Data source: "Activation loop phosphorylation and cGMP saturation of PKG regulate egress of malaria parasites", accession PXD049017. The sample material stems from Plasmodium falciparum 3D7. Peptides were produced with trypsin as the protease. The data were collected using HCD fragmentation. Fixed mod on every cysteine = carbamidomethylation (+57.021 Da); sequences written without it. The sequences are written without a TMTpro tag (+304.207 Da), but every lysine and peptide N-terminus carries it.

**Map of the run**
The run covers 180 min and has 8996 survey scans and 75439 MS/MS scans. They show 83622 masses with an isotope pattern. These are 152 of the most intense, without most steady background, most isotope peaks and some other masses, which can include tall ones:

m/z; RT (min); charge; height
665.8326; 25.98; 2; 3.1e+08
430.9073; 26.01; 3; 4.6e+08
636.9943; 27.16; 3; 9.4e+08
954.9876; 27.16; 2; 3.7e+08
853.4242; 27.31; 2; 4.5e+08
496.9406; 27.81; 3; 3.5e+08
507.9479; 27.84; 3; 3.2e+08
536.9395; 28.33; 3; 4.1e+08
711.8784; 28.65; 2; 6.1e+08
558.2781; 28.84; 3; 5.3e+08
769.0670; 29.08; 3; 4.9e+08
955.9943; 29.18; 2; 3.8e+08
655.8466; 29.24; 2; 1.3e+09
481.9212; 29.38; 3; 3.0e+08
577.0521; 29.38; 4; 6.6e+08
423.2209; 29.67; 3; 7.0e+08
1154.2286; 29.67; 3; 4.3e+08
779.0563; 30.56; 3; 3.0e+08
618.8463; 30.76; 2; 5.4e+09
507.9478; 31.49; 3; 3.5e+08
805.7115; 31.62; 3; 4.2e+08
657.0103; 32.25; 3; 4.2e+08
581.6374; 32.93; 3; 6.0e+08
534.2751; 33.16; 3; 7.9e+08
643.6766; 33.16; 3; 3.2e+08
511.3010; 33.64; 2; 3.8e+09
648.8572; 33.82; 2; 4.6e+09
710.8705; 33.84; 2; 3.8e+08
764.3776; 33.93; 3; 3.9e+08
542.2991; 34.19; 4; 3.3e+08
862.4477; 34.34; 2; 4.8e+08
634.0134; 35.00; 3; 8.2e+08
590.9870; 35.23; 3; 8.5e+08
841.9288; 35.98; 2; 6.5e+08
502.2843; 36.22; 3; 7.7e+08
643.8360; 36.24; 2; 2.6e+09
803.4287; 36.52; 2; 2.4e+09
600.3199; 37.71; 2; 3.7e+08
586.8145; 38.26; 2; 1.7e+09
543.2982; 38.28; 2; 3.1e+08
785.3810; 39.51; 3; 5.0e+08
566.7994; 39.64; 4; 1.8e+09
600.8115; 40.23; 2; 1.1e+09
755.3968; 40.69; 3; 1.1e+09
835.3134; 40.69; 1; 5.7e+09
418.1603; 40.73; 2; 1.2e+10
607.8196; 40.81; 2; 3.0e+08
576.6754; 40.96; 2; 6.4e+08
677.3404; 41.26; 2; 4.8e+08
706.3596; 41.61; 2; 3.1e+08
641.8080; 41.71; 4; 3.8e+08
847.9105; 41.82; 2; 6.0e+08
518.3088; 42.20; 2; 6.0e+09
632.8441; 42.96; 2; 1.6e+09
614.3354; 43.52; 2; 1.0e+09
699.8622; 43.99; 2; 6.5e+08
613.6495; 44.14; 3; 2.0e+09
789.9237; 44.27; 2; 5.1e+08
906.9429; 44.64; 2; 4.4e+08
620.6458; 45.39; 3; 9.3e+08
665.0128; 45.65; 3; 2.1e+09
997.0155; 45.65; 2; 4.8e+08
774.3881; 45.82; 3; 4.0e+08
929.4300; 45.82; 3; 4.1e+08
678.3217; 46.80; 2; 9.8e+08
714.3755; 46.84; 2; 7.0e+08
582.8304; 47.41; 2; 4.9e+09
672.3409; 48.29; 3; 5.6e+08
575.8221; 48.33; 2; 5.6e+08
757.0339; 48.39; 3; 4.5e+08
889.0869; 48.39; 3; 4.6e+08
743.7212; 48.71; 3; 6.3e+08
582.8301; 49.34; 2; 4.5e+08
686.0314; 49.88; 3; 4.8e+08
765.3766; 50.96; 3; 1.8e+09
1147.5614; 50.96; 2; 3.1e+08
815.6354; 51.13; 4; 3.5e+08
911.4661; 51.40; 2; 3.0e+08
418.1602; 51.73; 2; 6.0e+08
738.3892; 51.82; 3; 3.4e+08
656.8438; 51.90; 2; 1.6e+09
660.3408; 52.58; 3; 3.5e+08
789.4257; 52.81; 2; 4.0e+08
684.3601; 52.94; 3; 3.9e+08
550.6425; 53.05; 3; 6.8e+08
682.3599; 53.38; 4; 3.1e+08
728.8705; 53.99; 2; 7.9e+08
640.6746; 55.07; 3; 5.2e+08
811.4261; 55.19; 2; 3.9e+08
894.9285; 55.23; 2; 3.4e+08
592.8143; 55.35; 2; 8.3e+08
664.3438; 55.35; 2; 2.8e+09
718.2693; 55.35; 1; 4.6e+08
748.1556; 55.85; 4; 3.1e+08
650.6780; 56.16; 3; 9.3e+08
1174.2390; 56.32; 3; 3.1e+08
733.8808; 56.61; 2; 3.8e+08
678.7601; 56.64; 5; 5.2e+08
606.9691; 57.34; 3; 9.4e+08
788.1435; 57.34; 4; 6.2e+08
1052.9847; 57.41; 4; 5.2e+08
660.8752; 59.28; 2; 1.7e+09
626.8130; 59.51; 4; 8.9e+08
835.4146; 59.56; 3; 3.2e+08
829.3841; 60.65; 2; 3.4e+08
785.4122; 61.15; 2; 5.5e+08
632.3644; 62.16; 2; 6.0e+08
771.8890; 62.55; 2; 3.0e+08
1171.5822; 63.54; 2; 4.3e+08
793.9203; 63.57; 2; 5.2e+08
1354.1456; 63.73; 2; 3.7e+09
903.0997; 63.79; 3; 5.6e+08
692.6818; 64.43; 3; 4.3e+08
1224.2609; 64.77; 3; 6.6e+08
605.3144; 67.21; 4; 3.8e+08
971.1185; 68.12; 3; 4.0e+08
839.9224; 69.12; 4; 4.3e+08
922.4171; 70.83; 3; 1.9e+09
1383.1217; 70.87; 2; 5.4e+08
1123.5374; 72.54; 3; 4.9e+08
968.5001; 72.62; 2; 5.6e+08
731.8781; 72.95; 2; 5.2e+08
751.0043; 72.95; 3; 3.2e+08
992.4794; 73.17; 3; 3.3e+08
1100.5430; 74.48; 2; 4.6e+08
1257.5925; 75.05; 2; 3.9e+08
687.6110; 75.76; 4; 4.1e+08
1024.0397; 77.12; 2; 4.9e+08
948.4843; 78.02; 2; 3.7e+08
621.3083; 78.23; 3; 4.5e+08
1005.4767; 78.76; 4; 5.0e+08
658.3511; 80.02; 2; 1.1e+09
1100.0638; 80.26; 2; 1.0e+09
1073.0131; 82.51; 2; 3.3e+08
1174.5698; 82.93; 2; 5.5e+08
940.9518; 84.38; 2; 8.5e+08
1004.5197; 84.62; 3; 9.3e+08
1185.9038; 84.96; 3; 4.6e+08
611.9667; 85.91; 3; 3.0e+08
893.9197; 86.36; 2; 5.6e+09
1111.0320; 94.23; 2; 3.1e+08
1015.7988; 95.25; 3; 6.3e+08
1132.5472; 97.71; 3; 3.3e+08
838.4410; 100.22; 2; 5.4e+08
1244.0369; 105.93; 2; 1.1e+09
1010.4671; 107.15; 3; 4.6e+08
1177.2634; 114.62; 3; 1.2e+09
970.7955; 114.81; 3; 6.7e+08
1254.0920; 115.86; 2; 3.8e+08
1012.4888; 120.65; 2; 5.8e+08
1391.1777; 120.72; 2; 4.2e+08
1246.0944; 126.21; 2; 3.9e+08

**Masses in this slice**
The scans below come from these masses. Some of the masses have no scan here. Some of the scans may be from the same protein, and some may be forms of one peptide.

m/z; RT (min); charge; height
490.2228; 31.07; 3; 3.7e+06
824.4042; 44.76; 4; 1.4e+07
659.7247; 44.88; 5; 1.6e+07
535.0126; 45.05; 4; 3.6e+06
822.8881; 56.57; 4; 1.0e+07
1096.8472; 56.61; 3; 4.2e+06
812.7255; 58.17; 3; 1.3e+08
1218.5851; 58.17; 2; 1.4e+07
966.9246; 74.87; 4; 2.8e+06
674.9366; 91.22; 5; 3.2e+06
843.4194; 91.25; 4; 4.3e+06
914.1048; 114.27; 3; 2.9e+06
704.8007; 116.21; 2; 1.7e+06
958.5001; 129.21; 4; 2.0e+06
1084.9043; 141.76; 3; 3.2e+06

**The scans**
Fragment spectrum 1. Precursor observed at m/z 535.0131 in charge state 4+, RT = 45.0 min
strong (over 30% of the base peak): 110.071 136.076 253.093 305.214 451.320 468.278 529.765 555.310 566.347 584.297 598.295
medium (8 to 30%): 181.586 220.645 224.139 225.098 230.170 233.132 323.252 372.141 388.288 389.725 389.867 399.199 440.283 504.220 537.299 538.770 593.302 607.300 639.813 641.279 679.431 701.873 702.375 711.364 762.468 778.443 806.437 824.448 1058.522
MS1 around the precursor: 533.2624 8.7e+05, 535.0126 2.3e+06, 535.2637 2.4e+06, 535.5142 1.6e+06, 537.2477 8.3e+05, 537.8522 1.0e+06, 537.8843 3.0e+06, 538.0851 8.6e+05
Potential peptides: {"YSSS(ph)IHDHM(ox)IDK": "65%", "YSS(ph)SIHDHM(ox)IDK": "30%"}
Peak labels (best match): 451.320 is y1 | 566.347 is y2 | 679.431 is y3 | 468.278 is b1 | 555.310 is b2 | 762.468 is y4-CH4SO | 537.299 is b2-H2O | 711.364 is b4-H3PO4 | 824.448 is b5-H3PO4 | 538.770 is b7-H3PO4(2+) | 607.300 is b8-H3PO4(2+) | 440.283 is a1 | 225.098 is internal HD-CO | 253.093 is internal HD | 110.071 is imm. H | 136.076 is imm. Y | 305.214 is tag ion

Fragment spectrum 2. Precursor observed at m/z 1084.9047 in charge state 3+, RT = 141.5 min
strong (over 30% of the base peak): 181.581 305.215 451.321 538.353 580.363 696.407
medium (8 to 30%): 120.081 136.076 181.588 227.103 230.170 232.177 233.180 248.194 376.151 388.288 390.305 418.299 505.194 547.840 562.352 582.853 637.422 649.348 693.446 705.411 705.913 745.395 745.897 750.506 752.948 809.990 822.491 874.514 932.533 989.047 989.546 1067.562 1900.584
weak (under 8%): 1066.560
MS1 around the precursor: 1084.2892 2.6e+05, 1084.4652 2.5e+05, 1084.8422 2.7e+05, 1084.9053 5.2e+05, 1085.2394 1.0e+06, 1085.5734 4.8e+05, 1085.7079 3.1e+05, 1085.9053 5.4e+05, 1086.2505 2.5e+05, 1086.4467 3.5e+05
Potential peptides: {"LKEDS(ph)LDLIEDNIEDEIEK": "99%"}
Peak labels: 451.321 is y1 | 580.363 is y2 | 693.446 is y3 | 822.491 is y4 | 1066.560 is y6 | 418.299 is b1 | 547.840 is b4(2+) | 745.395 is b7(2+) | 562.352 is y2-H2O | 696.407 is b7-H3PO4(2+) | 752.948 is b8-H3PO4(2+) | 390.305 is a1 | 305.215 is tag ion | 745.897 is b7(2+) M+1

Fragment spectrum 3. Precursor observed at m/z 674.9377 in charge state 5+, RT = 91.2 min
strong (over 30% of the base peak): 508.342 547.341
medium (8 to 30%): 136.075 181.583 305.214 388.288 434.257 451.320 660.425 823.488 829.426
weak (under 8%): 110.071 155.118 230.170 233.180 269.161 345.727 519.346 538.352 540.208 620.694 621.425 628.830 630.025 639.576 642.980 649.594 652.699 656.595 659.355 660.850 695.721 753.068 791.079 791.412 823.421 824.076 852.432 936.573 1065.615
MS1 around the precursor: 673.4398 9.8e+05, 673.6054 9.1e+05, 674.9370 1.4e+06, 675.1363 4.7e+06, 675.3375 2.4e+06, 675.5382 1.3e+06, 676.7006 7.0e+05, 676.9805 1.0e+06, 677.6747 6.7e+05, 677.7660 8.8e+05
Potential peptides: {"EIIYLEHDKHS(ph)QGDDNS(ph)LGK": "99%"}
Peak labels: 451.320 is y1 | 508.342 is y2 | 621.425 is y3 | 434.257 is b1 | 547.341 is b2 | 660.425 is b3 | 823.488 is b4 | 936.573 is b5 | 1065.615 is b6 | 659.355 is b8(2+) | 345.727 is y4-H3PO4(2+) | 519.346 is a2 | 110.071 is imm. H | 136.075 is imm. Y | 305.214 is tag ion

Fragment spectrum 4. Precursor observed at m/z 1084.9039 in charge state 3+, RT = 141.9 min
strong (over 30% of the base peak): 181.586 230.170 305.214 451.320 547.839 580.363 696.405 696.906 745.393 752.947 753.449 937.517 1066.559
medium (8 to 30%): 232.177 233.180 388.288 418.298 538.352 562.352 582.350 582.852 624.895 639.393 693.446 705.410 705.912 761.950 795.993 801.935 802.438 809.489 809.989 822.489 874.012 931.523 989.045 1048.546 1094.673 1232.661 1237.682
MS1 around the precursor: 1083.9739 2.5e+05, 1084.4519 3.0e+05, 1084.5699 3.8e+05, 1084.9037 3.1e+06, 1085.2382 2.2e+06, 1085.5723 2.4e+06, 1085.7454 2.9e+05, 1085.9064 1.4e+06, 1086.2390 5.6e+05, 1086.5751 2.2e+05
Same precursor as scan 2 and at about the same time. Shared peaks include that scan's b1, b4(2+), b7(2+), y1, y2, y3, y4 and y6.
Potential peptides: {"LKEDS(ph)LDLIEDNIEDEIEK": "99%"}
Peak labels: 451.320 is y1 | 580.363 is y2 | 693.446 is y3 | 822.489 is y4 | 937.517 is y5 | 1066.559 is y6 | 418.298 is b1 | 1094.673 is b4 | 547.839 is b4(2+) | 745.393 is b7(2+) | 801.935 is b8(2+) | 562.352 is y2-H2O | 1048.546 is y6-H2O | 582.350 is b5-H3PO4(2+) | 696.405 is b7-H3PO4(2+) | 752.947 is b8-H3PO4(2+) | 809.489 is b9-H3PO4(2+) | 874.012 is b10-H3PO4(2+) | 931.523 is b11-H3PO4(2+) | 305.214 is tag ion | 582.852 is b5-H3PO4(2+) M+1 | 696.906 is b7-H3PO4(2+) M+1 | 753.449 is b8-H3PO4(2+) M+1 | 802.438 is b8(2+) M+1 | 809.989 is b9-H3PO4(2+) M+1

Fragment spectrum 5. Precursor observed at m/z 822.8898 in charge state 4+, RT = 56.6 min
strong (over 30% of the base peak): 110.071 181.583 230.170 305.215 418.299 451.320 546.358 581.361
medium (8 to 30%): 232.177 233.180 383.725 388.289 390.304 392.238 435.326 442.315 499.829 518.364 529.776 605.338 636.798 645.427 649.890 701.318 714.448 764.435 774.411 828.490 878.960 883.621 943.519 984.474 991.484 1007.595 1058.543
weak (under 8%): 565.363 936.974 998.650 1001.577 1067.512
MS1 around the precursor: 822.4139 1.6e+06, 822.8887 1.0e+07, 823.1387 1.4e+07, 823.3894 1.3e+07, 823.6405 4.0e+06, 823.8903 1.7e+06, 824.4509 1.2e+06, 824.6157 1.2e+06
Potential peptides: {"LQVS(ph)NDDNM(ox)DDDNNHYDKK": "99%"}
Peak labels: 451.320 is y1 | 883.621 is y2 | 442.315 is y2(2+) | 998.650 is y3 | 499.829 is y3(2+) | 581.361 is y4(2+) | 649.890 is y5(2+) | 878.960 is y9(2+) | 418.299 is b1 | 546.358 is b2 | 645.427 is b3 | 714.448 is b4-H3PO4 | 828.490 is b5-H3PO4 | 943.519 is b6-H3PO4 | 1058.543 is b7-H3PO4 | 390.304 is a1 | 518.364 is a2 | 110.071 is imm. H | 305.215 is tag ion

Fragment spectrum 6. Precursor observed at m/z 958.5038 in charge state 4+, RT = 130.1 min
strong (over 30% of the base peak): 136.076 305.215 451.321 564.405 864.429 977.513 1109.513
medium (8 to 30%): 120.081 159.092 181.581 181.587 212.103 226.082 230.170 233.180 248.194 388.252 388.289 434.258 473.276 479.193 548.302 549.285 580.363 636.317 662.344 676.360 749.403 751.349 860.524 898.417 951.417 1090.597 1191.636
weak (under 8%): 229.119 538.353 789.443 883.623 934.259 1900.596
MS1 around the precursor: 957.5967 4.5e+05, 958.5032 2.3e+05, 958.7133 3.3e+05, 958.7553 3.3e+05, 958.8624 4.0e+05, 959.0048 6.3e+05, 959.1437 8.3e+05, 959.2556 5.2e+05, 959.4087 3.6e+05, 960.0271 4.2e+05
Potential peptides: {"EDSLDLIEDNIEDEIEKGS(ph)DKK": "90%"}
Peak labels: 451.321 is y1 | 883.623 is y2 | 434.258 is b1 | 549.285 is b2 | 636.317 is b3 | 749.403 is b4 | 864.429 is b5 | 977.513 is b6 | 1090.597 is b7 | 305.215 is tag ion

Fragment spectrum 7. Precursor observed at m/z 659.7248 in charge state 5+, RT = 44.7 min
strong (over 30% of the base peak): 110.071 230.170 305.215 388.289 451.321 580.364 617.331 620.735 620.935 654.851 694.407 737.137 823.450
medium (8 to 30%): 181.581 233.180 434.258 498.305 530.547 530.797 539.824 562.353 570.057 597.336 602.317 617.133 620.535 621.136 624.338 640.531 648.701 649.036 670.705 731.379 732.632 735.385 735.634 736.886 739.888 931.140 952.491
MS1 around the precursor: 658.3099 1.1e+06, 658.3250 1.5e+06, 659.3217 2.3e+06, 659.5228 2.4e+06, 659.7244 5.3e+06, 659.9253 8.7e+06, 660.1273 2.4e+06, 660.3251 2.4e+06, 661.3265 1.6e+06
Potential peptides: {"EKET(ph)DDEKGT(ph)HEENEK": "99%"}
Peak labels: 451.321 is y1 | 580.364 is y2 | 694.407 is y3 | 823.450 is y4 | 952.491 is y5 | 434.258 is b1 | 498.305 is b3(2+) | 562.353 is y2-H2O | 539.824 is b4-H3PO4(2+) | 597.336 is b5-H3PO4(2+) | 654.851 is b6-H3PO4(2+) | 110.071 is imm. H | 305.215 is tag ion

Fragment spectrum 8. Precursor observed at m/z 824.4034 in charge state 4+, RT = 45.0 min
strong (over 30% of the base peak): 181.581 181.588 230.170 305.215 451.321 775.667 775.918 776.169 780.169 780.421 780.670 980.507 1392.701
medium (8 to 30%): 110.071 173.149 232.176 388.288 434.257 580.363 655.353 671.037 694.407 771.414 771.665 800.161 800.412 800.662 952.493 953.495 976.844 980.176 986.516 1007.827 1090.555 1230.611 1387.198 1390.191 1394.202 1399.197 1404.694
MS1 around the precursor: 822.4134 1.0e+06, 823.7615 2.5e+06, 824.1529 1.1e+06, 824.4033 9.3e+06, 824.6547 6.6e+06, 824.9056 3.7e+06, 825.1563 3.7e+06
The same neutral mass as scan 7, in a different charge state and at about the same time. Shared peaks include that scan's b1, y1, y2, y3 and y5.
Potential peptides: {"EKET(ph)DDEKGT(ph)HEENEK": "90%"}
Peak labels: 451.321 is y1 | 580.363 is y2 | 694.407 is y3 | 952.493 is y5 | 434.257 is b1 | 953.495 is y11-H3PO4(2+) | 110.071 is imm. H | 305.215 is tag ion

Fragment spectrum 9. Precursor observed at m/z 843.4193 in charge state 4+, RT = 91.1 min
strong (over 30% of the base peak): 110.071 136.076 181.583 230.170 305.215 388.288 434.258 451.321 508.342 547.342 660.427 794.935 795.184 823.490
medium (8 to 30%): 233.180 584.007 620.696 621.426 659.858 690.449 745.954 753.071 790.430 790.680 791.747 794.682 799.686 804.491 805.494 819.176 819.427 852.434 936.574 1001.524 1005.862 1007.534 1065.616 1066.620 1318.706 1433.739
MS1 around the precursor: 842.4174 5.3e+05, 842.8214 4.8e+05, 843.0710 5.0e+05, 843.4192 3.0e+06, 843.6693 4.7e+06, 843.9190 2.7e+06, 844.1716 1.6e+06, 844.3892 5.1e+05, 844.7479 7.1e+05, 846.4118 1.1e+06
Same neutral mass as scan 3, at another charge and at about the same time. The peaks in common include that scan's b2, b3, b4, b5, b6, y1, y2 and y3.
Potential peptides: {"EIIYLEHDKHS(ph)QGDDNS(ph)LGK": "99%"}
Peak labels: 451.321 is y1 | 508.342 is y2 | 621.426 is y3 | 434.258 is b1 | 547.342 is b2 | 660.427 is b3 | 823.490 is b4 | 936.574 is b5 | 1065.616 is b6 | 584.007 is b9(3+) | 690.449 is y4-H3PO4 | 804.491 is y5-H3PO4 | 110.071 is imm. H | 136.076 is imm. Y | 305.215 is tag ion | 1066.620 is b6 M+1

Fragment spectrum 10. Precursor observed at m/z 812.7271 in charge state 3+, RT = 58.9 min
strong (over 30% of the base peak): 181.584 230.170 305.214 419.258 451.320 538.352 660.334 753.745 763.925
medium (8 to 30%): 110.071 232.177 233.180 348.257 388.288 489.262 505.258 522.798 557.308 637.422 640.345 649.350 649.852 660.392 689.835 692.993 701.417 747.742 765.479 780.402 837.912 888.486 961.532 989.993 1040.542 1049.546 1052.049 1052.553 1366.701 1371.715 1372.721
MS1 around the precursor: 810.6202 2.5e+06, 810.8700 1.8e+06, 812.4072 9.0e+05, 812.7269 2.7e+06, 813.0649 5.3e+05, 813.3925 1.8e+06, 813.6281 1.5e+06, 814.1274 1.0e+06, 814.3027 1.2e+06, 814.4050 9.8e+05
Potential peptides: {"NIQNNRS(ph)PS(ph)PYYSK": "95%"}
Peak labels: 451.320 is y1 | 538.352 is y2 | 701.417 is y3 | 961.532 is y5 | 419.258 is b1 | 888.486 is b5 | 522.798 is b6(2+) | 557.308 is b7-H3PO4(2+) | 305.214 is tag ion

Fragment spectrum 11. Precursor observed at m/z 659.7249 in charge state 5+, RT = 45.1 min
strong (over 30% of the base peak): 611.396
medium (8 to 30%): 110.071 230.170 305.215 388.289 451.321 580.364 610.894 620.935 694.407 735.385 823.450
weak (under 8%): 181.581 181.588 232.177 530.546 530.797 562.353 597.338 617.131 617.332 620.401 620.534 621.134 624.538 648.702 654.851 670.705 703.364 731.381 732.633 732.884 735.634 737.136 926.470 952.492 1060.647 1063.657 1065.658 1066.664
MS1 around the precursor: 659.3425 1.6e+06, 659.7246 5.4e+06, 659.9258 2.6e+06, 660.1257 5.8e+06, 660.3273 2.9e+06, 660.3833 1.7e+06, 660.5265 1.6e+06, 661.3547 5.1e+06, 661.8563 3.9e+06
Same precursor as scan 7 and at about the same time. Shared peaks include scan 7's y1, y2, y3, y4 and y5.
Potential peptides: {"EKET(ph)DDEKGT(ph)HEENEK": "90%"}
Peak labels: 451.321 is y1 | 580.364 is y2 | 694.407 is y3 | 823.450 is y4 | 952.492 is y5 | 562.353 is y2-H2O | 597.338 is b5-H3PO4(2+) | 654.851 is b6-H3PO4(2+) | 110.071 is imm. H | 305.215 is tag ion

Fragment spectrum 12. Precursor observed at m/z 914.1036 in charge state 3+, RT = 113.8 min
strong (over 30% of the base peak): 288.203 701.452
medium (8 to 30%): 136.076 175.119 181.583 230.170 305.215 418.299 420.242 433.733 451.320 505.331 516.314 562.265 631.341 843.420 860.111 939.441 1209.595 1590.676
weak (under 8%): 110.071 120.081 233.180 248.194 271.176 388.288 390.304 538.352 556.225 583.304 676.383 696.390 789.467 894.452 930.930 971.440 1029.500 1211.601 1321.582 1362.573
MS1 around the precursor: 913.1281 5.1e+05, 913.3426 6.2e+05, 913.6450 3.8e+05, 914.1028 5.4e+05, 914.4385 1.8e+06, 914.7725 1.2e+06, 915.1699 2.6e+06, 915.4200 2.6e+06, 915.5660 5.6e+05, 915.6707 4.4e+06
Potential peptides: {"ISIT(ph)PPRDNGM(ox)EWPDDLDLR": "98%"}
Peak labels: 175.119 is y1 | 288.203 is y2 | 516.314 is y4 | 631.341 is y5 | 843.420 is y7 | 1029.500 is y8 | 971.440 is y16(2+) | 418.299 is b1 | 505.331 is b2 | 271.176 is y2-NH3 | 939.441 is y16-CH4SO(2+) | 701.452 is b4-H3PO4 | 390.304 is a1 | 556.225 is internal PDDLD | 305.215 is tag ion

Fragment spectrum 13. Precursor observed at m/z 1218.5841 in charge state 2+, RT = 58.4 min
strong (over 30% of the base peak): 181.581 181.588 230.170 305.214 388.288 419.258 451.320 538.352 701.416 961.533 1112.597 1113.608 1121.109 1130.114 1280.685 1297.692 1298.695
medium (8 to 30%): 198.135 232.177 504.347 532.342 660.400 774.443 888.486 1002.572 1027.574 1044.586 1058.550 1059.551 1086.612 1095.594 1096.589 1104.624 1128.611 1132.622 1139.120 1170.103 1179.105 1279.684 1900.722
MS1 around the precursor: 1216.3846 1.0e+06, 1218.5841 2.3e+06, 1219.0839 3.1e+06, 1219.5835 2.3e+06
Same neutral mass as scan 10, at another charge and at about the same time. Shared peaks include scan 10's b1, b5, y1, y2, y3 and y5.
Potential peptides: {"NIQNNRS(ph)PS(ph)PYYSK": "99%"}
Peak labels: 451.320 is y1 | 538.352 is y2 | 701.416 is y3 | 961.533 is y5 | 419.258 is b1 | 532.342 is b2 | 660.400 is b3 | 774.443 is b4 | 888.486 is b5 | 1044.586 is b6 | 1113.608 is b7-H3PO4 | 504.347 is a2 | 305.214 is tag ion

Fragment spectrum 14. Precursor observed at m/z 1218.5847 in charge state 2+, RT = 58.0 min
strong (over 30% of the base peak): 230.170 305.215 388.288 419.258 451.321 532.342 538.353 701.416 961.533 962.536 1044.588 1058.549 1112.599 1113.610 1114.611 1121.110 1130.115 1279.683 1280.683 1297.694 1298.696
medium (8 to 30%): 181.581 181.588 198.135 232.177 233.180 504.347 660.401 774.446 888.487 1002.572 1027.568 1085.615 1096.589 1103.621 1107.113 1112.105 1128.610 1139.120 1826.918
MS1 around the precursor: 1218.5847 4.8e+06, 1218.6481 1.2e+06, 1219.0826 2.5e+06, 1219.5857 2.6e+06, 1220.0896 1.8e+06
Same precursor as scan 13 and at about the same time. The peaks in common include that scan's b3, b4, b5, b6, y1, y2, y3 and y5.
Potential peptides: {"NIQNNRS(ph)PS(ph)PYYSK": "99%"}
Peak labels: 451.321 is y1 | 538.353 is y2 | 701.416 is y3 | 961.533 is y5 | 419.258 is b1 | 532.342 is b2 | 660.401 is b3 | 774.446 is b4 | 888.487 is b5 | 1044.588 is b6 | 1027.568 is b6-NH3 | 1113.610 is b7-H3PO4 | 504.347 is a2 | 305.215 is tag ion | 962.536 is y5 M+1 | 1114.611 is b7-H3PO4 M+1

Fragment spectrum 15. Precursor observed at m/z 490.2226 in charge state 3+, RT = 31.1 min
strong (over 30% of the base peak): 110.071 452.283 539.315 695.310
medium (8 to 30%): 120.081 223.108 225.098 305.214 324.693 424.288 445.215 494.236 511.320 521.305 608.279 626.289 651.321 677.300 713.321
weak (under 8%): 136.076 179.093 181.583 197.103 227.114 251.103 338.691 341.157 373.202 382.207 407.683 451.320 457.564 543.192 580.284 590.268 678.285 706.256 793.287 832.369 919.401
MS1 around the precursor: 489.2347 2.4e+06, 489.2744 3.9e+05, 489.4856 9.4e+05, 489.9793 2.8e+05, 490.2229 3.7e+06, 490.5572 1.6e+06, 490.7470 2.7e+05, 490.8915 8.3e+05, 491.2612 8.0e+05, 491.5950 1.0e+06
Potential peptides: {"FSHSYSRNS(ph)": "80%", "FSHSYS(ph)RNS": "15%"}
Peak labels (best match): 543.192 is y4 | 706.256 is y5 | 793.287 is y6 | 452.283 is b1 | 539.315 is b2 | 338.691 is b3(2+) | 382.207 is b4(2+) | 445.215 is y4-H3PO4 | 608.279 is y5-H3PO4 | 695.310 is y6-H3PO4 | 832.369 is y7-H3PO4 | 919.401 is y8-H3PO4 | 521.305 is b2-H2O | 373.202 is b4-H2O(2+) | 424.288 is a1 | 511.320 is a2 | 457.564 is prec-H3PO4(3+) | 197.103 is internal SH-CO | 223.108 is internal SY-CO | 225.098 is internal SH | 251.103 is internal SY | 494.236 is internal SYSR | 110.071 is imm. H | 120.081 is imm. F | 136.076 is imm. Y | 305.214 is tag ion

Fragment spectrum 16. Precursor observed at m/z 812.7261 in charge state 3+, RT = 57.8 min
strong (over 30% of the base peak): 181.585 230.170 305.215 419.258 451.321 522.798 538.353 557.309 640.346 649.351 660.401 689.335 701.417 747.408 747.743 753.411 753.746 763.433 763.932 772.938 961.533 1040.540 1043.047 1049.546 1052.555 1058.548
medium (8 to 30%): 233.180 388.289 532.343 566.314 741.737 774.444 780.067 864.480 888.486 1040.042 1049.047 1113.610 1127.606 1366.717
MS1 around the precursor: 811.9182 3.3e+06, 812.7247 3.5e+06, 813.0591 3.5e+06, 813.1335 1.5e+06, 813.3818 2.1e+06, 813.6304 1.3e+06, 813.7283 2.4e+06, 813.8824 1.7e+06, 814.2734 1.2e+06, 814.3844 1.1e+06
Same neutral mass as scan 14, in a different charge state and at about the same time. Recurring here: scan 14's b2, b3, b4, b5, y1, y2, y3 and y5.
Potential peptides: {"NIQNNRS(ph)PS(ph)PYYSK": "99%"}
Peak labels: 451.321 is y1 | 538.353 is y2 | 701.417 is y3 | 864.480 is y4 | 961.533 is y5 | 419.258 is b1 | 532.343 is b2 | 660.401 is b3 | 774.444 is b4 | 888.486 is b5 | 522.798 is b6(2+) | 1127.606 is y7-H3PO4 | 1113.610 is b7-H3PO4 | 557.309 is b7-H3PO4(2+) | 689.335 is b9-H3PO4(2+) | 780.067 is prec-H3PO4(3+) | 305.215 is tag ion

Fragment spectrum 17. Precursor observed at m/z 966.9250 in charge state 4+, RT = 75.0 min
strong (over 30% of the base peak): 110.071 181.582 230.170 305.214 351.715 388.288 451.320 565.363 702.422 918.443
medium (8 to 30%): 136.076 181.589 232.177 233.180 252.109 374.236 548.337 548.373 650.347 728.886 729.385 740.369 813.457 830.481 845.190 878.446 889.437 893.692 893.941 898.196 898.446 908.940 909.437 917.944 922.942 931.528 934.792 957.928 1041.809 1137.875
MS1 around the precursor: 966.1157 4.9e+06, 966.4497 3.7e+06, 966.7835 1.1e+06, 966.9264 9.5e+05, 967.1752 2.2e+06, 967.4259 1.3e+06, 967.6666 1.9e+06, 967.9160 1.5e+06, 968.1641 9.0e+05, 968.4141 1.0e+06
Potential peptides: {"S(ph)FEERNS(ph)RVTNMDYIS(ph)SQNMTQHNK": "15%", "S(ph)FEERNS(ph)RVTNMDYISS(ph)QNMTQHNK": "15%", "S(ph)FEERNS(ph)RVT(ph)NMDYISSQNMTQHNK": "10%", "S(ph)FEERNSRVTNMDYIS(ph)S(ph)QNMTQHNK": "10%"}
Peak labels (best match): 451.320 is y1 | 565.363 is y2 | 702.422 is y3 | 351.715 is y3(2+) | 830.481 is y4 | 931.528 is y5 | 548.337 is y2-NH3 | 813.457 is y4-NH3 | 650.347 is b3-H3PO4 | 252.109 is internal HN | 110.071 is imm. H | 136.076 is imm. Y | 305.214 is tag ion

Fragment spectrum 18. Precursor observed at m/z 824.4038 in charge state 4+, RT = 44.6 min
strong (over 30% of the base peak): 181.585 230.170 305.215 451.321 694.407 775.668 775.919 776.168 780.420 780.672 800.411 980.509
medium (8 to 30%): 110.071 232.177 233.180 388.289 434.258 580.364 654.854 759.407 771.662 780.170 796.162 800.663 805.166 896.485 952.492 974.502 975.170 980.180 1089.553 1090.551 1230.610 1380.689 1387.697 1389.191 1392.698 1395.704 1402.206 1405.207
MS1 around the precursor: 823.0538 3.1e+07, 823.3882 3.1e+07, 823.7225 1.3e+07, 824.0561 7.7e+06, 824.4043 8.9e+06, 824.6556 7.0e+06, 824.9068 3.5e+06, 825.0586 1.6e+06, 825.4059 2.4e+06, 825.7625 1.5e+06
Same neutral mass as scan 7, in a different charge state and at about the same time. Shared peaks include that scan's b1, y1, y2, y3 and y5.
Potential peptides: {"EKET(ph)DDEKGT(ph)HEENEK": "90%"}
Peak labels: 451.321 is y1 | 580.364 is y2 | 694.407 is y3 | 952.492 is y5 | 1089.553 is y6 | 434.258 is b1 | 654.854 is b6-H3PO4(2+) | 110.071 is imm. H | 305.215 is tag ion

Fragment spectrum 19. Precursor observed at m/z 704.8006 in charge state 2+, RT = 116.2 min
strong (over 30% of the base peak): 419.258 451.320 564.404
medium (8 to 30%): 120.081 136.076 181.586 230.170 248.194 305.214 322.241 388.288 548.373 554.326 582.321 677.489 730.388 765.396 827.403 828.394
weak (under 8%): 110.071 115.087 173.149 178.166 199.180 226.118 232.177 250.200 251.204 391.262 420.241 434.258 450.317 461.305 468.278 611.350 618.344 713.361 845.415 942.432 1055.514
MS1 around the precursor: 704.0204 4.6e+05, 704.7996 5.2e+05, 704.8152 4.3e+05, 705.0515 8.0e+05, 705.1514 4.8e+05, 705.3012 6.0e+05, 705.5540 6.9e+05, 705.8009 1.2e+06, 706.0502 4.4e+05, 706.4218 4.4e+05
Potential peptides: unknown

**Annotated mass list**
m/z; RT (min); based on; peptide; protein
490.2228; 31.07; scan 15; FSHSYSRNS(ph) (site uncertain); Uncharacterized protein (Q8IEQ6)
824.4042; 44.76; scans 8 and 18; EKET(ph)DDEKGT(ph)HEENEK; RNA-binding protein NOB1, putative (Q8I1Q0)
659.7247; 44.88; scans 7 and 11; EKET(ph)DDEKGT(ph)HEENEK; RNA-binding protein NOB1, putative (Q8I1Q0)
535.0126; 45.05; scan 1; YSSS(ph)IHDHM(ox)IDK (site uncertain); Uncharacterized protein (Q8IEQ6)
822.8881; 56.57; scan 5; LQVS(ph)NDDNM(ox)DDDNNHYDKK; RNA-binding protein NOB1, putative (Q8I1Q0)
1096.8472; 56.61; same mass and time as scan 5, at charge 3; LQVS(ph)NDDNM(ox)DDDNNHYDKK; RNA-binding protein NOB1, putative (Q8I1Q0)
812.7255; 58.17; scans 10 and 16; NIQNNRS(ph)PS(ph)PYYSK; Uncharacterized protein (Q8IEQ6)
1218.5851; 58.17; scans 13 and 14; NIQNNRS(ph)PS(ph)PYYSK; Uncharacterized protein (Q8IEQ6)
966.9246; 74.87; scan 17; S(ph)FEERNS(ph)RVTNMDYIS(ph)SQNMTQHNK (only a guess); Uncharacterized protein (Q8IEQ6), if the peptide is right
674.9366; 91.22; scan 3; EIIYLEHDKHS(ph)QGDDNS(ph)LGK; RNA-binding protein NOB1, putative (Q8I1Q0)
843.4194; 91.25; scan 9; EIIYLEHDKHS(ph)QGDDNS(ph)LGK; RNA-binding protein NOB1, putative (Q8I1Q0)
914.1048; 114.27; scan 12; ISIT(ph)PPRDNGM(ox)EWPDDLDLR; Uncharacterized protein (Q8IEQ6)
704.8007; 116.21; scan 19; unknown; -
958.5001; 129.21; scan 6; EDSLDLIEDNIEDEIEKGS(ph)DKK; Pre-mRNA-splicing factor 18 (Q8I2S9)
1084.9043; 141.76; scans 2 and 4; LKEDS(ph)LDLIEDNIEDEIEK; Pre-mRNA-splicing factor 18 (Q8I2S9)

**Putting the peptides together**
- Scans 1, 10, 12, 13, 14, 15 and 16: 4 peptides of Uncharacterized protein (PF3D7_1305900, Q8IEQ6). These scans cover residues 190-209, 338-349, 404-417 and 467-475 of its 475 residues. Scan 17 may belong here too.
- Scans 2, 4 and 6: 2 peptides of Pre-mRNA-splicing factor 18 (PF3D7_0922700, Q8I2S9). These scans cover residues 142-165 of its 343 residues.
- Scans 3, 5, 7, 8, 9, 11 and 18: 3 peptides of RNA-binding protein NOB1, putative (PF3D7_0418700, Q8I1Q0). These scans cover residues 153-168 and 193-231 of its 569 residues.